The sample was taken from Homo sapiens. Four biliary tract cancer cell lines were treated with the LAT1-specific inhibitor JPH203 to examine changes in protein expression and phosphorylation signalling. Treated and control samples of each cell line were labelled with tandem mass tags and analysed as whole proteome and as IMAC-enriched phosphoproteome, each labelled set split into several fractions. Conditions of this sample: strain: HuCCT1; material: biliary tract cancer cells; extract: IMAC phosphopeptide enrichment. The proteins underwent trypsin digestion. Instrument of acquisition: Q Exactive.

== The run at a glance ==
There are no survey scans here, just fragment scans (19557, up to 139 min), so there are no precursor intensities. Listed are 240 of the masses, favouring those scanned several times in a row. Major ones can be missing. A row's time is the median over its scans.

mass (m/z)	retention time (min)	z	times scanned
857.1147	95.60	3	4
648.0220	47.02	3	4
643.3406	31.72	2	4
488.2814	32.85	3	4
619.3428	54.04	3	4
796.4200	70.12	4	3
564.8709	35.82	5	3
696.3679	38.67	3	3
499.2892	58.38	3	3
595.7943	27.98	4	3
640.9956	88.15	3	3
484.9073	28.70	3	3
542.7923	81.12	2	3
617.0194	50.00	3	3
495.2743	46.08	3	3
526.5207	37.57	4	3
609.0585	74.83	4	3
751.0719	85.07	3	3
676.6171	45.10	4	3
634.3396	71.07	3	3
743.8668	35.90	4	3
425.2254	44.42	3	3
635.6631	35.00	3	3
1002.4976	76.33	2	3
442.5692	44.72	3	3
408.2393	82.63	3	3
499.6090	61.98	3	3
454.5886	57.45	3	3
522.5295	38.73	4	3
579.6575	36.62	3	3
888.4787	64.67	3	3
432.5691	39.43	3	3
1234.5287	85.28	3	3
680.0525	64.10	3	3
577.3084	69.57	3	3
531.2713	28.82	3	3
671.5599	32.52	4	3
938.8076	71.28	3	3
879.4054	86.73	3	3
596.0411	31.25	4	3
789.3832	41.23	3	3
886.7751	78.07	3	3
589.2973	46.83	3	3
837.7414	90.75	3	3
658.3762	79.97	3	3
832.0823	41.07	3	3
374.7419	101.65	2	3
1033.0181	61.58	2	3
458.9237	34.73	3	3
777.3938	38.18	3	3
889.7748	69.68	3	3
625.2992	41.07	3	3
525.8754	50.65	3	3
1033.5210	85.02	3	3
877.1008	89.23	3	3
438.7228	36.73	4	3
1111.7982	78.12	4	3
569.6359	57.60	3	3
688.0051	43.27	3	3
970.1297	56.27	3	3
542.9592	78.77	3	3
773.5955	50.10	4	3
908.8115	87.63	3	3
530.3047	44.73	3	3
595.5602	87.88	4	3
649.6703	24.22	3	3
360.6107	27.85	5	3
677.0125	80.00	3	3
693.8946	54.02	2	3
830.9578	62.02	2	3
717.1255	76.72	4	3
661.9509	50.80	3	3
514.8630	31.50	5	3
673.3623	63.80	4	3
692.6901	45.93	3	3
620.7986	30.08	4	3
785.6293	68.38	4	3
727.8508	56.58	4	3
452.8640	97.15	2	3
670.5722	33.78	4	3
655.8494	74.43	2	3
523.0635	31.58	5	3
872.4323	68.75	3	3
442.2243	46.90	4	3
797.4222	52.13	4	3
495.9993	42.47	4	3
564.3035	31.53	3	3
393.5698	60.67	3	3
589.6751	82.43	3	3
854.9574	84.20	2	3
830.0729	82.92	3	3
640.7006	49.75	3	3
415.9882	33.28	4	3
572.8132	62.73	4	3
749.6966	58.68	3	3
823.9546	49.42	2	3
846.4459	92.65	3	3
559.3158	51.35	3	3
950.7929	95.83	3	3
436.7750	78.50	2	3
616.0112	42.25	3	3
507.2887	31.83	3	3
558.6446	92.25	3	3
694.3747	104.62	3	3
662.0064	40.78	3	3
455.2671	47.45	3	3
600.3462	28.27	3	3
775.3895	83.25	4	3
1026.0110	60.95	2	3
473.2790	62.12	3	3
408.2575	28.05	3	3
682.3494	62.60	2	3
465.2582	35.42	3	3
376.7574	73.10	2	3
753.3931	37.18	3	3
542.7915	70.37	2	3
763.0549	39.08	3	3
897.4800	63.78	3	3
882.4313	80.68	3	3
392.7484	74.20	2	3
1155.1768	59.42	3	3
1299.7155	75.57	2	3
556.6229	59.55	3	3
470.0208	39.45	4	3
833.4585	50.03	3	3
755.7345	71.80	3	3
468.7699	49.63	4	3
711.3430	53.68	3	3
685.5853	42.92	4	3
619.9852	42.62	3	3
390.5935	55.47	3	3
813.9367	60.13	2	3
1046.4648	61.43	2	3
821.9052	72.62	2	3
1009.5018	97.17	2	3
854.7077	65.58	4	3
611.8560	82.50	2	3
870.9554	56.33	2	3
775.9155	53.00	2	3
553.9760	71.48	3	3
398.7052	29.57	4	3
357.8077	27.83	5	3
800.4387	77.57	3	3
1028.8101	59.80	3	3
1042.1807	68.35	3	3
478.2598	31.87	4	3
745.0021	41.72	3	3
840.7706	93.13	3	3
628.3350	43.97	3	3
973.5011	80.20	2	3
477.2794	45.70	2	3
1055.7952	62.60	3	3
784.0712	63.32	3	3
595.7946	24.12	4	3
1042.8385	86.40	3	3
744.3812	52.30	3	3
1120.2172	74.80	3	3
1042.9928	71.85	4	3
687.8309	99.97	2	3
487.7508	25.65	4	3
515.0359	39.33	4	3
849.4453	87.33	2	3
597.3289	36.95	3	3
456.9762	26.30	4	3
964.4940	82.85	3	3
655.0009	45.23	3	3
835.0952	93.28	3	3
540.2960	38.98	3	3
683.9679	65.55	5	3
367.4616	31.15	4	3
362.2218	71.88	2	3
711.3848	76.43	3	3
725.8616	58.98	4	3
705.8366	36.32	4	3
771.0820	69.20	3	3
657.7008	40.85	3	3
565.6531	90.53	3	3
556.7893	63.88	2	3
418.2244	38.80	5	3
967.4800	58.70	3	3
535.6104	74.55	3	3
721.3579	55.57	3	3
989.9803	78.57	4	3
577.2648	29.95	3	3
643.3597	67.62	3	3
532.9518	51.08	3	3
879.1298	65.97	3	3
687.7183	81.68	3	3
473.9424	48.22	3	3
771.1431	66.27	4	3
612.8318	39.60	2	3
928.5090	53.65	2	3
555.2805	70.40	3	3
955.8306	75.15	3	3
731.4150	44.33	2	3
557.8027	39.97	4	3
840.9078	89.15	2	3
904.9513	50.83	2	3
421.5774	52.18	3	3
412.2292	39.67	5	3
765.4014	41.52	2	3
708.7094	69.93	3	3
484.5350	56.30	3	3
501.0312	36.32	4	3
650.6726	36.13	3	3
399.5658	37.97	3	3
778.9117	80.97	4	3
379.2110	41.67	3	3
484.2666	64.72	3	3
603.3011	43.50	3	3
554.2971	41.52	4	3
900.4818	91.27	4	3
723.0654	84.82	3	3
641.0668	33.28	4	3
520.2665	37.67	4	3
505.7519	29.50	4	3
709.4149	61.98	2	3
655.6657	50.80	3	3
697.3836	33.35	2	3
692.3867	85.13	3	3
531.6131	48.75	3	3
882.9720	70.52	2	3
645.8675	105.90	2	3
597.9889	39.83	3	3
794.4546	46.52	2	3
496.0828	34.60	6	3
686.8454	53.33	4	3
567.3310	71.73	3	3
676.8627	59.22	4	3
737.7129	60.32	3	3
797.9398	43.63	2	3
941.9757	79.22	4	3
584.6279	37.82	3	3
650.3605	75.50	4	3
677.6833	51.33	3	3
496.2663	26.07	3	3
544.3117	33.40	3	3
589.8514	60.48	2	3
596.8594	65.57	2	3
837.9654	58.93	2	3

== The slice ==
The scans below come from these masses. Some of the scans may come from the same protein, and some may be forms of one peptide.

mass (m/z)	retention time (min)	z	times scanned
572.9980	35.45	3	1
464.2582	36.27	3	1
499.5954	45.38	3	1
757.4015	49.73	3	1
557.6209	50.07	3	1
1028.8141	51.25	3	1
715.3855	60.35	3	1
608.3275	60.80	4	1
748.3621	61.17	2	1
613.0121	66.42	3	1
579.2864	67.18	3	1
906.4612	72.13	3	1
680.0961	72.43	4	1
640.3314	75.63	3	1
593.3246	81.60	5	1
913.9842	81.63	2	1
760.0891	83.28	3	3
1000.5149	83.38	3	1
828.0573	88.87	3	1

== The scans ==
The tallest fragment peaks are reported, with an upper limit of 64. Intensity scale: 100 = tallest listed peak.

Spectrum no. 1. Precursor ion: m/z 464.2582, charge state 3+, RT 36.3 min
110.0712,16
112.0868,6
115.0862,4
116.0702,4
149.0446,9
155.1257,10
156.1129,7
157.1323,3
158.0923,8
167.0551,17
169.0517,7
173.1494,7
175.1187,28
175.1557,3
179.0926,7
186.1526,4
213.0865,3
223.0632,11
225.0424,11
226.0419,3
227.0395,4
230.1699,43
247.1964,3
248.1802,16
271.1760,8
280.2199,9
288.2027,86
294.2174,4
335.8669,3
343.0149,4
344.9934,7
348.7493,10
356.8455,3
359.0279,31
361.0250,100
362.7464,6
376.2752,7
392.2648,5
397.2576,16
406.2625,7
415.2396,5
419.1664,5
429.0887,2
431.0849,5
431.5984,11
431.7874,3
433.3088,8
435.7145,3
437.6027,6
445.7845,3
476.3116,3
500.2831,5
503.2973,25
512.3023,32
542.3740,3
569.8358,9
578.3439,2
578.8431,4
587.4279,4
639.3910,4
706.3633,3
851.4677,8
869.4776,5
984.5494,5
Peptide call: (+229.16)-K(+229.16)HS(+79.97)PDLR (prob. 99%)
Fragment annotation:
288.2027	y2
230.1699	cleaved tag
175.1187	y1
503.2973	b5-H3PO4 2+
397.2576	b3-H3PO4 2+
110.0712	Imm-H
431.5984	prec-H3PO4 3+
158.0923	y1-NH3
271.1760	y2-NH3
112.0868	Imm-R-NH3
362.7464	b2 2+
500.2831	y4
587.4279	b1
294.2174	b1 2+
445.7845	b4-H3PO4 2+
706.3633	y6-H3PO4

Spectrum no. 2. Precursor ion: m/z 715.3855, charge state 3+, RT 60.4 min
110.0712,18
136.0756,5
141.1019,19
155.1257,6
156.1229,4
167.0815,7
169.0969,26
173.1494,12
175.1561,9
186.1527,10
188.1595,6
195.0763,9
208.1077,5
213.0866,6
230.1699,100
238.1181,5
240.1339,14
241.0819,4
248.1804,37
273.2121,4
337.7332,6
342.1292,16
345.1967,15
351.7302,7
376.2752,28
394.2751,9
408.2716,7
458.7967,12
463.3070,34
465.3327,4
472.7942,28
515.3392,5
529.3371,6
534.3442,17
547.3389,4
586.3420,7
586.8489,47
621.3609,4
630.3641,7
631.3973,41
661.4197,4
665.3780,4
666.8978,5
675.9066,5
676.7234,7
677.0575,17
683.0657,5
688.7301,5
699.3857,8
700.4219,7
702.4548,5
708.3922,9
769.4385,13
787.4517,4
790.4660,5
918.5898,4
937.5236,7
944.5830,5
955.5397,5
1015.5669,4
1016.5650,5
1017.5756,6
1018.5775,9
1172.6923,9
Peptide call: (+229.16)-DK(+229.16)IELDSSS(+79.97)PASK(+229.16) (prob. 85%); else (+229.16)-DK(+229.16)IELDSS(+79.97)SPASK(+229.16) (prob. 10%)
The fragments leave the site open.
Fragment annotation (best match):
230.1699	cleaved tag
586.8489	b6 2+
631.3973	y4
463.3070	y2
472.7942	b4 2+
376.2752	y1
534.3442	y3
345.1967	b1
1172.6923	b6
708.3922	b9-H3PO4 2+
408.2716	b3 2+
351.7302	b2 2+
630.3641	b7 2+
700.4219	y5-H3PO4
529.3371	b5 2+
944.5830	b4
702.4548	b2
787.4517	y6-H3PO4
621.3609	b7-H2O 2+

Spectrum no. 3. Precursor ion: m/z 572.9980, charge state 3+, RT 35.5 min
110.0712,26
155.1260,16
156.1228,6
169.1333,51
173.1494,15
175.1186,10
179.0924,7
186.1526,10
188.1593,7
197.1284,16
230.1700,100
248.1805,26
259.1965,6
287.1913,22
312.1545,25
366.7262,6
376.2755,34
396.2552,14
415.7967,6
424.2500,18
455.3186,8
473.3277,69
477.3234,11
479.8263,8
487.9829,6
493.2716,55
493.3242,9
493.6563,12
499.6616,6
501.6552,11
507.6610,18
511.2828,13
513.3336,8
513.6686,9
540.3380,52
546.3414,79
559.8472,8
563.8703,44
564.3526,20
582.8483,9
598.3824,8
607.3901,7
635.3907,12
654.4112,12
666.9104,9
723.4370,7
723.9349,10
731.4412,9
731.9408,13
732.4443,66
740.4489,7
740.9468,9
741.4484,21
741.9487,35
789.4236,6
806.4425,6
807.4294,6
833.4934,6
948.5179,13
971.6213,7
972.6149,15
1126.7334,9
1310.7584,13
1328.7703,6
Peptide call: (+229.16)-GHS(+79.97)PAQK(+229.16)PK(+229.16) (prob. 99%)
Fragment annotation:
230.1700	cleaved tag
473.3277	y2
493.2716	b3-H3PO4
540.3380	prec-H3PO4 3+
563.8703	y6 2+
376.2755	y1
110.0712	Imm-H
287.1913	b1
424.2500	b2
396.2552	a2
654.4112	internal PAQK(+229.16)
666.9104	y8-H3PO4 2+
1126.7334	y6
598.3824	y7-H3PO4 2+
455.3186	y2-H2O
479.8263	y4 2+
259.1965	a1
415.7967	y3 2+
789.4236	b6-H3PO4

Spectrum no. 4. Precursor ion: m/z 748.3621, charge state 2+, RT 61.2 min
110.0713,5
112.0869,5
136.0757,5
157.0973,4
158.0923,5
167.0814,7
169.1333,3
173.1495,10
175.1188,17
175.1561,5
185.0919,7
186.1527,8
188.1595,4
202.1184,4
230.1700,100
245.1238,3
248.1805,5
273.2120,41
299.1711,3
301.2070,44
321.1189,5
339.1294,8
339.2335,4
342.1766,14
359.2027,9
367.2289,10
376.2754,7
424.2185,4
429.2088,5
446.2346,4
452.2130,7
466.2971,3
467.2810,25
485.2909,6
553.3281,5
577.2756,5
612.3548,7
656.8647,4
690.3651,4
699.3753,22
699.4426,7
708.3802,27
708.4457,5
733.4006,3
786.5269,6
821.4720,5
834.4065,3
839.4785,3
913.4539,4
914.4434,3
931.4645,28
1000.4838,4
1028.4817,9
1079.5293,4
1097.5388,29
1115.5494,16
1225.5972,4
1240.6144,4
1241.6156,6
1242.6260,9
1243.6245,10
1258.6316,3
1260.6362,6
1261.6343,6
Peptide call: (+229.16)-APS(+79.97)PSGLMSPSR (prob. 99%)
Fragment annotation:
230.1700	cleaved tag
301.2070	b1
273.2120	a1
1097.5388	y11-H3PO4
931.4645	y9
708.3802	b6-H3PO4
467.2810	b3-H3PO4
699.3753	prec-H3PO4 2+
175.1188	y1
342.1766	y3-NH3
359.2027	y3
167.0814	internal PS-H2O
185.0919	internal PS
577.2756	y5
158.0923	y1-NH3
112.0869	Imm-R-NH3
821.4720	b7-H3PO4
429.2088	y4-NH3
690.3651	y6
446.2346	y4
157.0973	internal PS-CO
913.4539	y9-H2O
1000.4838	y10-H3PO4
914.4434	y9-NH3
245.1238	y2-NH3
834.4065	y8

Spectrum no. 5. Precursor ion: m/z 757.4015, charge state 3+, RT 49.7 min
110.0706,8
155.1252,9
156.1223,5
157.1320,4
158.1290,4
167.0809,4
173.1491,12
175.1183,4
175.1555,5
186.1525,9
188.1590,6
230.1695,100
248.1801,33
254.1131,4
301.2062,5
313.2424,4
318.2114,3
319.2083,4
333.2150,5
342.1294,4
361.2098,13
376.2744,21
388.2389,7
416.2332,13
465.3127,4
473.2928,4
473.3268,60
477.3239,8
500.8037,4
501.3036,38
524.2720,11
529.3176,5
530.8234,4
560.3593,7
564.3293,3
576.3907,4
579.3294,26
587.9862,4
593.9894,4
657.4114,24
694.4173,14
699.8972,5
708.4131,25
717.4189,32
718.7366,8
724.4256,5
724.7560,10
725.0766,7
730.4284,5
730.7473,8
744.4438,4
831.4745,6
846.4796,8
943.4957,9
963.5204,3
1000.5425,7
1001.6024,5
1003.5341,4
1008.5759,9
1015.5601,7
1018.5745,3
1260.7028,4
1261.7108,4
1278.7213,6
Peptide call: (+229.16)-GEIK(+229.16)DSS(+79.97)PSSSPSPK(+229.16) (prob. 85%); else (+229.16)-GEIK(+229.16)DS(+79.97)SPSSSPSPK(+229.16) (prob. 10%)
The fragments leave the site open.
Fragment annotation (best match):
230.1695	cleaved tag
473.3268	y2
501.3036	b5 2+
579.3294	b7-H3PO4 2+
657.4114	y4
376.2744	y1
416.2332	b2
1015.5601	y8
560.3593	y3
388.2389	a2
831.4745	y6
529.3176	b3
1001.6024	b5
744.4438	y5

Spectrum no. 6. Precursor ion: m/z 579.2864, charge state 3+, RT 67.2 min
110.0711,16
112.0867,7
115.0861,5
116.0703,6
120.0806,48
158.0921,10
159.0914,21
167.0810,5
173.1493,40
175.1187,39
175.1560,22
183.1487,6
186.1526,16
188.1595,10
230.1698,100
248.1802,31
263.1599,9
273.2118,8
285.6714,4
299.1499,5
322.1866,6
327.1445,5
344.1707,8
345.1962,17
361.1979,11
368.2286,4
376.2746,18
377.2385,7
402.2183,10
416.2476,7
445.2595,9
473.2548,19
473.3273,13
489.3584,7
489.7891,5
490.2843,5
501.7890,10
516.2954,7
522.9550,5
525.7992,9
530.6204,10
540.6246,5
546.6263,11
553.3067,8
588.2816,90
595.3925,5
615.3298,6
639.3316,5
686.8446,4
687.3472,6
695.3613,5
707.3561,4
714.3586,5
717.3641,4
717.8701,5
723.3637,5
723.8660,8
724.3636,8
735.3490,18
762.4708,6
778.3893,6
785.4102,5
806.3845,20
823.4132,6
Peptide call: not identified

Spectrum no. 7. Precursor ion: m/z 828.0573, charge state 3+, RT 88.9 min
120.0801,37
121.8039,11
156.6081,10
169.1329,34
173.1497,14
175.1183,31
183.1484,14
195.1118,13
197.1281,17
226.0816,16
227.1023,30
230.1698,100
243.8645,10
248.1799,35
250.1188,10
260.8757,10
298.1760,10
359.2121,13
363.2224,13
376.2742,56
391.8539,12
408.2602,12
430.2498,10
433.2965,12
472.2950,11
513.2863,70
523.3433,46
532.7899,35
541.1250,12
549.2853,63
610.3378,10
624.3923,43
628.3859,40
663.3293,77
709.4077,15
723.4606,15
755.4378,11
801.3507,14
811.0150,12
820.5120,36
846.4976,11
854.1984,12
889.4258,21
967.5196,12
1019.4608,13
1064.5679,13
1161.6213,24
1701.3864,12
Peptide call: (+229.16)-GFDNPEENS(+79.97)SEFPVTFK(+229.16) (prob. 55%); else (+229.16)-GFDNPEENSS(+79.97)EFPVTFK(+229.16) (prob. 45%)
The fragments leave the site open.
Fragment annotation (best match):
230.1698	cleaved tag
663.3293	b4
549.2853	b3
376.2742	y1
523.3433	y2
624.3923	y3
120.0801	Imm-F
820.5120	y5
889.4258	b6
723.4606	y4
298.1760	internal PVT

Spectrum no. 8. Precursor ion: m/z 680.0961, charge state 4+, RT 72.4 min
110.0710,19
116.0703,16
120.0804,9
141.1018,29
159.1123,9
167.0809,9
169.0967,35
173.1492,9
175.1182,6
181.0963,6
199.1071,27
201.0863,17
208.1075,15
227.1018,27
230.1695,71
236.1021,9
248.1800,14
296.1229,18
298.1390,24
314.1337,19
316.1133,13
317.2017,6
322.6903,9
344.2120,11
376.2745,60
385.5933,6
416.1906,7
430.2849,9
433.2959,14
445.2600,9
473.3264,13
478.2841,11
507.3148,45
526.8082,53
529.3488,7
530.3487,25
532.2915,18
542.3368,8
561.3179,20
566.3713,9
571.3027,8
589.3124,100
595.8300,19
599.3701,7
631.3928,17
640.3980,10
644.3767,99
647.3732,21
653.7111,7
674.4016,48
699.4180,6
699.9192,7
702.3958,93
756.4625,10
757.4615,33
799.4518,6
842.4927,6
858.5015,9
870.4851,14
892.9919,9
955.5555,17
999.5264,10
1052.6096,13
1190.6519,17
Peptide call: (+229.16)-NTSGLPAEPESVSS(+79.97)PPTLHMK(+229.16) (prob. 90%)
Fragment annotation:
589.3124	b4
644.3767	y3
702.3958	b5
230.1695	cleaved tag
376.2745	y1
526.8082	y7 2+
674.4016	a5
507.3148	y2
169.0967	internal PA
757.4615	y4
141.1018	internal PA-CO
227.1018	internal EP
199.1071	internal PT
298.1390	internal PAE
561.3179	y8-H3PO4 2+
110.0710	Imm-H
314.1337	internal PES
296.1229	internal PES-H2O
532.2915	b3
201.0863	internal AE
955.5555	y6
870.4851	b7
1052.6096	y7
344.2120	b1
478.2841	y6 2+
999.5264	b8
445.2600	b2
858.5015	y5
322.6903	y3 2+
571.3027	b4-H2O
181.0963	internal PT-H2O
799.4518	b6
842.4927	a7

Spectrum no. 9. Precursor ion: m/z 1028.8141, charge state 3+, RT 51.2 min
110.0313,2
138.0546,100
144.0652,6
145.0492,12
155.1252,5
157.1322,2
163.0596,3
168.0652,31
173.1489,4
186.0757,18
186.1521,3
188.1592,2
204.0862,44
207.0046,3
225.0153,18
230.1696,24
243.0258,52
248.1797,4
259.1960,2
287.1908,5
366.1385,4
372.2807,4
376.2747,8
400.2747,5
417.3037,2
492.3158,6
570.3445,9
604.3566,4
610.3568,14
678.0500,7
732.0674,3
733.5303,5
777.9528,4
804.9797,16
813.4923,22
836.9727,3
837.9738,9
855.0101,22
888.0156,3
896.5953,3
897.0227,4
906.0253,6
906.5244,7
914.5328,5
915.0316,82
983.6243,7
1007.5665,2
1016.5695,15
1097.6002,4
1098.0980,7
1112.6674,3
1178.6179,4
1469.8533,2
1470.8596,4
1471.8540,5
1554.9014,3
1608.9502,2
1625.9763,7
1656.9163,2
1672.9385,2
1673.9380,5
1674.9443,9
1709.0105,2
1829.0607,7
Peptide call: no confident match

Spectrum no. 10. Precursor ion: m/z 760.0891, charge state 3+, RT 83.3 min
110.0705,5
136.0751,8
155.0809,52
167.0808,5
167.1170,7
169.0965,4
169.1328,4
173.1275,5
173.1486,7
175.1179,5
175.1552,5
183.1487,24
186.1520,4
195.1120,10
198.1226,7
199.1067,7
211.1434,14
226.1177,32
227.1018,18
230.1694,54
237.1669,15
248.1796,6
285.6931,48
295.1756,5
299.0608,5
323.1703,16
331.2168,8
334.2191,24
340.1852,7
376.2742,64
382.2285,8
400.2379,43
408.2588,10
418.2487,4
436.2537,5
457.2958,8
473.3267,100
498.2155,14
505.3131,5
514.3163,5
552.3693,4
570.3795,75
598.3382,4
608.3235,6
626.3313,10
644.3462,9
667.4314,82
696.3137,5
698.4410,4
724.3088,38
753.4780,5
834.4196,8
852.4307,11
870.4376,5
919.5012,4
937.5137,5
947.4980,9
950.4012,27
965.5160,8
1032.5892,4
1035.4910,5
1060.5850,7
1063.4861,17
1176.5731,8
Peptide call: (+229.16)-TS(+79.97)PEPELLPGAPLPPPK(+229.16) (prob. 99%)
Fragment annotation:
473.3267	y2
667.4314	y4
570.3795	y3
376.2742	y1
230.1694	cleaved tag
155.0809	internal PG
285.6931	y3 2+
400.2379	b2-H3PO4
724.3088	b4
226.1177	internal PGA
950.4012	b6
334.2191	y4 2+
183.1487	internal LP-CO
227.1018	internal PE
1063.4861	b7
323.1703	internal PGAP
237.1669	y2 2+
498.2155	b2
211.1434	internal LP
852.4307	b6-H3PO4
626.3313	b4-H3PO4
195.1120	internal PP
331.2168	b1
1176.5731	b8
965.5160	b7-H3PO4
340.1852	internal PEL
167.1170	internal PP-CO
199.1067	internal PE-CO
436.2537	internal PGAPL
1035.4910	a7
696.3137	a4
169.0965	internal AP
552.3693	y3-H2O

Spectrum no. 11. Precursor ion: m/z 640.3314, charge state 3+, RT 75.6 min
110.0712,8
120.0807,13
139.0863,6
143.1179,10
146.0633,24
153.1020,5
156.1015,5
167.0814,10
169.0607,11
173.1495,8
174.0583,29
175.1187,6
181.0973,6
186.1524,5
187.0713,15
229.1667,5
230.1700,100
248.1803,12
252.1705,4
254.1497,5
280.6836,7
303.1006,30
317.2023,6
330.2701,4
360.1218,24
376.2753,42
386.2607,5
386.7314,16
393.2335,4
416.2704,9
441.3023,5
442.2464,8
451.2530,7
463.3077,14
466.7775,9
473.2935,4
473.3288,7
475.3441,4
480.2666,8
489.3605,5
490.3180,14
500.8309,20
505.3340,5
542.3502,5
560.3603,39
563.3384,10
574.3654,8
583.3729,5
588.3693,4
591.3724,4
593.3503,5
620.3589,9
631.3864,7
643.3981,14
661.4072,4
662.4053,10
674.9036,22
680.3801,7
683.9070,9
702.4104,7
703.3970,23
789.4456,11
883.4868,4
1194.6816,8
Peptide call: (+42.01)-MEGISNFK(+229.16)T(+79.97)PSK(+229.16) (prob. 98%)
Fragment annotation:
230.1700	cleaved tag
376.2753	y1
560.3603	y3
303.1006	b2
174.0583	b1
360.1218	b3
146.0633	a1
674.9036	y8-H3PO4 2+
500.8309	y5-H3PO4 2+
187.0713	internal EG
463.3077	y2
643.3981	y4-H3PO4
120.0807	Imm-F
169.0607	internal EG-H2O
574.3654	y6-H3PO4 2+
280.6836	y3 2+
631.3864	y7-H3PO4 2+
680.3801	y7 2+
505.3340	internal FK(+229.16)
542.3502	y3-H2O

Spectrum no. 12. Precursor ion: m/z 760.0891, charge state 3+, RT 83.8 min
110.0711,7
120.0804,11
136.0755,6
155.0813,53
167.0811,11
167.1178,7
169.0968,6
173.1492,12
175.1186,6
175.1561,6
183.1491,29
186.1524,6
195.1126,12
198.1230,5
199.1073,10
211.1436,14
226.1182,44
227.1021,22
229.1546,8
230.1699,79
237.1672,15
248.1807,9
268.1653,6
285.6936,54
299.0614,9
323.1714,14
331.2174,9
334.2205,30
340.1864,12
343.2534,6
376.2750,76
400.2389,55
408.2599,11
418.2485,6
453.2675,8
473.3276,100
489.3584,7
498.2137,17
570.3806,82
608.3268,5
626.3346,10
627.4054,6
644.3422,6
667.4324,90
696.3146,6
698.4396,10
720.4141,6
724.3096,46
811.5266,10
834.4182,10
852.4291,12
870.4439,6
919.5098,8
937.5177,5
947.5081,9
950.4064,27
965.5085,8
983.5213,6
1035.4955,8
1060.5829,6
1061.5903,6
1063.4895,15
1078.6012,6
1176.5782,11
Same precursor as scan 10. The peaks in common include scan 10's b8, y1, y2, y2 2+, y3, y3 2+, y4 and y4 2+.
Peptide call: (+229.16)-TS(+79.97)PEPELLPGAPLPPPK(+229.16) (prob. 99%)
Fragment annotation:
473.3276	y2
667.4324	y4
570.3806	y3
230.1699	cleaved tag
376.2750	y1
400.2389	b2-H3PO4
285.6936	y3 2+
155.0813	internal PG
724.3096	b4
226.1182	internal PGA
334.2205	y4 2+
183.1491	internal LP-CO
950.4064	b6
227.1021	internal PE
498.2137	b2
237.1672	y2 2+
1063.4895	b7
211.1436	internal LP
323.1714	internal PGAP
195.1126	internal PP
852.4291	b6-H3PO4
340.1864	internal PEL
1176.5782	b8
626.3346	b4-H3PO4
199.1073	internal PE-CO
331.2174	b1
1035.4955	a7
965.5085	b7-H3PO4
453.2675	internal PELL
167.1178	internal PP-CO
169.0968	internal AP
268.1653	internal LPG
696.3146	a4
1078.6012	b8-H3PO4

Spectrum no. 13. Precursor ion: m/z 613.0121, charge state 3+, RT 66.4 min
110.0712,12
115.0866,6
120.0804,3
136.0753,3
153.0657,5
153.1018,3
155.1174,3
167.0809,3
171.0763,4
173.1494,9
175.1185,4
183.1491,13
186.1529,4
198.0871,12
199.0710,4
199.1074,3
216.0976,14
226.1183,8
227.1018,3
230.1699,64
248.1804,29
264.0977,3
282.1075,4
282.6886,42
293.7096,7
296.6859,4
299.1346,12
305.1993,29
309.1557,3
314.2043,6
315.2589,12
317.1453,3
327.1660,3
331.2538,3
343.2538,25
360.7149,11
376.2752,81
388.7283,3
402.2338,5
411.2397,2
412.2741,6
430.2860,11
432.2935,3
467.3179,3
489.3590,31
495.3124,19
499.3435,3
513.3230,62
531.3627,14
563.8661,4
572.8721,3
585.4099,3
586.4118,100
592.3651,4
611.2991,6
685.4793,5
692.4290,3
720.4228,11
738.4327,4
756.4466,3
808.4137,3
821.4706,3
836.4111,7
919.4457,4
Peptide call: (+229.16)-IST(+79.97)PQTNTVPIK(+229.16) (prob. 98%)
Fragment annotation:
586.4118	y3
376.2752	y1
230.1699	cleaved tag
513.3230	b3-H3PO4
489.3590	y2
343.2538	b1
216.0976	internal TN
315.2589	a1
198.0871	internal TN-H2O
299.1346	internal TNT-H2O
430.2860	b2
226.1183	internal PQ
293.7096	y3 2+
836.4111	b5
412.2741	b2-H2O
611.2991	b3
685.4793	y4
738.4327	b5-H3PO4
919.4457	b6-H2O
317.1453	internal TNT
309.1557	internal PQT-H2O
808.4137	a5
327.1660	internal PQT

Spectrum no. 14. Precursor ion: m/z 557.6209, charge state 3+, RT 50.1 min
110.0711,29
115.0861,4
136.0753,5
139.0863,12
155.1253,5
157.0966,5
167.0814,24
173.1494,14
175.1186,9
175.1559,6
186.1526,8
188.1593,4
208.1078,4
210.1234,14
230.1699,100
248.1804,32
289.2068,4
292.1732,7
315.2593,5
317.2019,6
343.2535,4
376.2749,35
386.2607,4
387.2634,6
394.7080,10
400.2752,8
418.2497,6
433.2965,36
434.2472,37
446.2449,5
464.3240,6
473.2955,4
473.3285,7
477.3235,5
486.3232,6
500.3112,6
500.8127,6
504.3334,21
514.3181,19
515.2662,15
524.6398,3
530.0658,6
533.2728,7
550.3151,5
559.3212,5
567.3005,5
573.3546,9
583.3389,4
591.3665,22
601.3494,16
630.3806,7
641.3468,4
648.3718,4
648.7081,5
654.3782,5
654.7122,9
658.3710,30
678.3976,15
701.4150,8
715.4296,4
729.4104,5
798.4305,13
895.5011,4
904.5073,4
Peptide call: (+229.16)-LGNSGAS(+79.97)PSSAGK(+229.16) (prob. 99%)
Fragment annotation:
230.1699	cleaved tag
433.2965	y2
376.2749	y1
658.3710	b5
591.3665	y4
504.3334	y3
514.3181	b3
601.3494	b4
678.3976	y5
798.4305	b7-H3PO4
573.3546	y4-H2O
701.4150	a6
400.2752	b2
630.3806	a5
486.3232	a3
315.2593	a1
729.4104	b6
343.2535	b1
641.3468	b5-NH3
583.3389	b4-H2O

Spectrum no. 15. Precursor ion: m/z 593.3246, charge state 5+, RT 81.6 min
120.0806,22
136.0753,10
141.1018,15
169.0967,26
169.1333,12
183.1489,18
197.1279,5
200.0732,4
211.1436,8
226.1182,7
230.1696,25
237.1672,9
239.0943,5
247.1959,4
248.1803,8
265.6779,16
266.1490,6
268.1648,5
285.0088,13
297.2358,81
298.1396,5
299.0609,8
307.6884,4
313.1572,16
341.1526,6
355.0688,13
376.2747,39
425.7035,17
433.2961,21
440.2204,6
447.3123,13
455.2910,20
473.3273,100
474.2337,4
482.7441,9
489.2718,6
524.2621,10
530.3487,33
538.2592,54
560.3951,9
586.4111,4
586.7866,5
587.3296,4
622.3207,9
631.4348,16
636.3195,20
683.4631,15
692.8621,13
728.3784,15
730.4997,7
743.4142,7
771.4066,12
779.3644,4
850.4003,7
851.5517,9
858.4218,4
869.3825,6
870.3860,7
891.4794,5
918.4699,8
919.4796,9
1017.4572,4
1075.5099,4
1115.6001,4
Peptide call: (+229.16)-RS(+79.97)PEAPQPVIAMEEPAVPAPLPK(+229.16) (prob. 99%)
Fragment annotation:
473.3273	y2
538.2592	b7 2+
376.2747	y1
169.0967	internal AP
230.1696	cleaved tag
636.3195	b9 2+
455.2910	b2-H3PO4
183.1489	internal PL-CO
425.7035	b5 2+
141.1018	internal AP-CO
728.3784	b11 2+
683.4631	y4
692.8621	b10 2+
169.1333	internal PV-CO
851.5517	y6
622.3207	a3
237.1672	y2 2+
211.1436	internal PL
226.1182	internal PQ
850.4003	b5
266.1490	internal PAP
489.2718	b7-H3PO4 2+
268.1648	internal PAV
197.1279	internal PV
298.1396	internal PEA
586.7866	b8 2+
474.2337	b6 2+
1075.5099	b7
586.4111	y3
779.3644	b4
858.4218	b13 2+
587.3296	b9-H3PO4 2+

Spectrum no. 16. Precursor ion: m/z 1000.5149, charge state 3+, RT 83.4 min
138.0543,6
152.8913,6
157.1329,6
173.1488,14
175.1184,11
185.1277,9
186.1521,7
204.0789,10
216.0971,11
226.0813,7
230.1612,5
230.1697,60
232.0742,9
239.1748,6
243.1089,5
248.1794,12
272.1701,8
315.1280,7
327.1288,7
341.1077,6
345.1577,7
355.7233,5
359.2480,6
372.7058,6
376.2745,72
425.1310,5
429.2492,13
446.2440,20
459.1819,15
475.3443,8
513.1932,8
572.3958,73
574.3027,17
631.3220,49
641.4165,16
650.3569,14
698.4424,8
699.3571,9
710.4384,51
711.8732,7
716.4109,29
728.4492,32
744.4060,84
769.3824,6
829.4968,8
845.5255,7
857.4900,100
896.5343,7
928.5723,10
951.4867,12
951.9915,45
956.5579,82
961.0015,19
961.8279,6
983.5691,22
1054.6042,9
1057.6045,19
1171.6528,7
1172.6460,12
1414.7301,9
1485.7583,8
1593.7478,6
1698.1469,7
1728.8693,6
Peptide call: (+229.16)-TDQGILVTNQDAC(+57.02)ALASSVSS(+79.97)PVK(+229.16) (prob. 85%); else (+229.16)-TDQGILVTNQDAC(+57.02)ALAS(+79.97)SVSSPVK(+229.16) (prob. 5%)
The fragments leave the site open.
Fragment annotation (best match):
857.4900	b6
744.4060	b5
956.5579	b7
572.3958	y3
376.2745	y1
230.1697	cleaved tag
631.3220	b4
728.4492	y5-H3PO4
716.4109	a5
446.2440	b2
1057.6045	b8
574.3027	b3
641.4165	y4-H3PO4
459.1819	internal TNQD
216.0971	internal TN
204.0789	internal AC(+57.02)-CO
232.0742	internal AC(+57.02)
1414.7301	b11
185.1277	internal AL
475.3443	y2
829.4968	a6
1485.7583	b12
1171.6528	b9
345.1577	internal C(+57.02)AL
315.1280	internal QDA
157.1329	internal AL-CO
359.2480	y1-NH3
243.1089	internal NQ

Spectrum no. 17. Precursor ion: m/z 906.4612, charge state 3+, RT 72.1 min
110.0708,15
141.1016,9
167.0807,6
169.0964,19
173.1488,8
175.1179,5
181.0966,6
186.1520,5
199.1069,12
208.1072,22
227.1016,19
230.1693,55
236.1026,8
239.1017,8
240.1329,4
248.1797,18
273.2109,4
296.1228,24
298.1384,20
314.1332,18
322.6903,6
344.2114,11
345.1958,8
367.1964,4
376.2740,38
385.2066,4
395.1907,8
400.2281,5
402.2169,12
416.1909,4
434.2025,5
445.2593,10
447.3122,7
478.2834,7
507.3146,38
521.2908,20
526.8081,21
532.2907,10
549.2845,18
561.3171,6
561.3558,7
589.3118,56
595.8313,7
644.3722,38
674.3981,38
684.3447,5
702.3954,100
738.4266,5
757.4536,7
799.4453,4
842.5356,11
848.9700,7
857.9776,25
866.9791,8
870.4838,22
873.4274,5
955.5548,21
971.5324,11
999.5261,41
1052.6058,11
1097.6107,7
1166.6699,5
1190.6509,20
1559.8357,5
Same neutral mass as scan 8, at another charge and at about the same time. The peaks in common include that scan's y2, y3, y3 2+, y4, y6, y6 2+, y7 and y7 2+.
Peptide call: (+229.16)-NTSGLPAEPESVSS(+79.97)PPTLHMK(+229.16) (prob. 90%)
Fragment annotation:
702.3954	b5
589.3118	b4
230.1693	cleaved tag
999.5261	b8
674.3981	a5
376.2740	y1
644.3722	y3
507.3146	y2
296.1228	internal PES-H2O
870.4838	b7
526.8081	y7 2+
955.5548	y6
298.1384	internal PAE
227.1016	internal EP
169.0964	internal PA
314.1332	internal PES
110.0708	Imm-H
199.1069	internal PT
344.2114	b1
1052.6058	y7
971.5324	a8
532.2907	b3
445.2593	b2
141.1016	internal PA-CO
395.1907	internal PAEP
757.4536	y4
478.2834	y6 2+
561.3171	y8-H3PO4 2+
322.6903	y3 2+
181.0966	internal PT-H2O
799.4453	b6

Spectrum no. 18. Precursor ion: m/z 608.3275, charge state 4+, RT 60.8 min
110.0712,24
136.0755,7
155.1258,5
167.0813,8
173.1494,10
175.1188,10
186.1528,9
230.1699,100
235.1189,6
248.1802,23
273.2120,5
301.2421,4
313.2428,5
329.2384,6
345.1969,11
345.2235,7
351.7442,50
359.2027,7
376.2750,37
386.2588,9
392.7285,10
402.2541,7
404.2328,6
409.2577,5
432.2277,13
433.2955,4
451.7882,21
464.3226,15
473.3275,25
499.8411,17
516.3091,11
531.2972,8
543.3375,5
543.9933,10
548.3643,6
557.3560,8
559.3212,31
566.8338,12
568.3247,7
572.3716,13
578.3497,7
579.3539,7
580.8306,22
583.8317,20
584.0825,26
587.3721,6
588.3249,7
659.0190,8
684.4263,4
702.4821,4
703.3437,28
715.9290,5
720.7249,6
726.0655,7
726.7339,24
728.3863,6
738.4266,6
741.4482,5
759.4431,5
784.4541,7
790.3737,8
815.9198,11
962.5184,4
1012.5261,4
Peptide call: (+229.16)-DSVGDSLS(+79.97)GK(+229.16)EDLGRK(+229.16) (prob. 90%); else (+229.16)-DSVGDS(+79.97)LSGK(+229.16)EDLGRK(+229.16) (prob. 10%)
The fragments leave the site open.
Fragment annotation (best match):
230.1699	cleaved tag
351.7442	y4 2+
376.2750	y1
703.3437	b5
584.0825	prec-H3PO4 4+ isotope
583.8317	prec-H3PO4 4+
432.2277	b2
572.3716	y3-NH3
345.1969	b1
815.9198	b12-H3PO4 2+
531.2972	b3
790.3737	b6
404.2328	a2
409.2577	y5 2+
702.4821	y4

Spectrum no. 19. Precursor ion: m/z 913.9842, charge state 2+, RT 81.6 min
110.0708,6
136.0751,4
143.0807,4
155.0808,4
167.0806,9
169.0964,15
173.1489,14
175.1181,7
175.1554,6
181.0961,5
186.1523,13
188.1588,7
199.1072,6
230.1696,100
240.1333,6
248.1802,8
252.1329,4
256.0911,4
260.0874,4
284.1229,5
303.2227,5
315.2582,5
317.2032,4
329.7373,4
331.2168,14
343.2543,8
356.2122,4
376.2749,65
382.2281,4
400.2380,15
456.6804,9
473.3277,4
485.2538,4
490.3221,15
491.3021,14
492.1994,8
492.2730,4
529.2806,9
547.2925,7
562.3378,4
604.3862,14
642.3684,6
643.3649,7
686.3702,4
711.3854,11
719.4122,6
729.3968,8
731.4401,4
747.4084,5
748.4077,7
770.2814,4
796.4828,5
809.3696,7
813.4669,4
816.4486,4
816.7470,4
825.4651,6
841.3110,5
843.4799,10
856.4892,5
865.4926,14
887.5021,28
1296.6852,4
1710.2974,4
Peptide call: (+229.16)-TS(+79.97)EISIPADLDK(+229.16) (prob. 75%); else (+229.16)-TSEIS(+79.97)IPADLDK(+229.16) (prob. 25%)
The fragments leave the site open.
Fragment annotation (best match):
230.1696	cleaved tag
376.2749	y1
887.5021	y6
400.2380	b2-H3PO4
331.2168	b1
604.3862	y3
491.3021	y2
529.2806	b3-H3PO4
729.3968	b5-H3PO4
809.3696	b5-H2O
642.3684	b4-H3PO4
719.4122	y4
303.2227	a1
284.1229	internal PAD

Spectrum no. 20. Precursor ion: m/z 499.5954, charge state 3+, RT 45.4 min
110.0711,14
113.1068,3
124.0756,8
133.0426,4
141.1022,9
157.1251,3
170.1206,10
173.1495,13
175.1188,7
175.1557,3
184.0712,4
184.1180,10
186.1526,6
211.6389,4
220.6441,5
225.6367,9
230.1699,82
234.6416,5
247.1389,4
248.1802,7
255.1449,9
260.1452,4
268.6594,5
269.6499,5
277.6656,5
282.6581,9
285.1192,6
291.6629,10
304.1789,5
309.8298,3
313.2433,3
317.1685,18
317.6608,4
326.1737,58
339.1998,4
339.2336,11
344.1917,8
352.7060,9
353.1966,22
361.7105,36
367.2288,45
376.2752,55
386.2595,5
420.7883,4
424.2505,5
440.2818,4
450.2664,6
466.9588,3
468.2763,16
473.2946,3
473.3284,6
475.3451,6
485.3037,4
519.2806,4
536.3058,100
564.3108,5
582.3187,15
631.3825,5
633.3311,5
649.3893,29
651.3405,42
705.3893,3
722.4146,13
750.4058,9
Peptide call: (+229.16)-HTNS(+79.97)VIC(+57.02)K(+229.16) (prob. 99%)
Fragment annotation:
536.3058	y2
230.1699	cleaved tag
326.1737	b4-H3PO4 2+
376.2752	y1
367.2288	b1
651.3405	b4-H3PO4
649.3893	y3
468.2763	b2
582.3187	b3
110.0711	Imm-H
339.2336	a1
184.1180	b1 2+
291.6629	b3 2+
282.6581	b3-H2O 2+
750.4058	b5-H3PO4
225.6367	b2-H2O 2+
450.2664	b2-H2O
268.6594	y2 2+
631.3825	y3-H2O
564.3108	b3-H2O
234.6416	b2 2+
260.1452	y2-NH3 2+
133.0426	Imm-C(cam)
519.2806	y2-NH3
440.2818	a2

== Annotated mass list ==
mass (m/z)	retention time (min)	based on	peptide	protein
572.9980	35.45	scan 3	(+229.16)-GHS(+79.97)PAQK(+229.16)PK(+229.16)	ZNF638
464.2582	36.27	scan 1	(+229.16)-K(+229.16)HS(+79.97)PDLR	MGA
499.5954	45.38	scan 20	(+229.16)-HTNS(+79.97)VIC(+57.02)K(+229.16)	SPRY4
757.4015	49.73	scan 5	(+229.16)-GEIK(+229.16)DSS(+79.97)PSSSPSPK(+229.16) (site uncertain)	RAB11FIP1
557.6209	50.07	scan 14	(+229.16)-LGNSGAS(+79.97)PSSAGK(+229.16)	MGA
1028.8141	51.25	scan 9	not assigned	-
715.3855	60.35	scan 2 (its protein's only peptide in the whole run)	(+229.16)-DK(+229.16)IELDSSS(+79.97)PASK(+229.16) (site uncertain)	CINP (rests on one peptide)
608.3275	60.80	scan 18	(+229.16)-DSVGDSLS(+79.97)GK(+229.16)EDLGRK(+229.16) (site uncertain)	MGA
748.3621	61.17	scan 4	(+229.16)-APS(+79.97)PSGLMSPSR	CAMSAP3
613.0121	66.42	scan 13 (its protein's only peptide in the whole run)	(+229.16)-IST(+79.97)PQTNTVPIK(+229.16)	WAC (rests on one peptide)
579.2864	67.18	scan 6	not assigned	-
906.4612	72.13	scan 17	(+229.16)-NTSGLPAEPESVSS(+79.97)PPTLHMK(+229.16)	MGA
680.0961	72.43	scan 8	(+229.16)-NTSGLPAEPESVSS(+79.97)PPTLHMK(+229.16)	MGA
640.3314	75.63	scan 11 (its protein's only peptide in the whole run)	(+42.01)-MEGISNFK(+229.16)T(+79.97)PSK(+229.16)	PBK (rests on one peptide)
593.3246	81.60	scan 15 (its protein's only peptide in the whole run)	(+229.16)-RS(+79.97)PEAPQPVIAMEEPAVPAPLPK(+229.16)	HCLS1 (rests on one peptide)
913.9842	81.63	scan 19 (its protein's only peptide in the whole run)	(+229.16)-TS(+79.97)EISIPADLDK(+229.16) (site uncertain)	UTRN (rests on one peptide)
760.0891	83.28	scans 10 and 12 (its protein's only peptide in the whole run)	(+229.16)-TS(+79.97)PEPELLPGAPLPPPK(+229.16)	EIF3G (rests on one peptide)
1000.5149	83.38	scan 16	(+229.16)-TDQGILVTNQDAC(+57.02)ALASSVSS(+79.97)PVK(+229.16) (site uncertain)	MGA
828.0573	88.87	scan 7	(+229.16)-GFDNPEENS(+79.97)SEFPVTFK(+229.16) (site uncertain)	MGA

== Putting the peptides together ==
- Scans 1, 7, 8, 14, 16, 17 and 18: 6 peptides of MAX gene-associated protein (MGA, Q8IWI9). These scans cover residues 36-59, 532-538, 571-586, 2119-2135, 2950-2970 and 3053-3065 of its 3065 residues.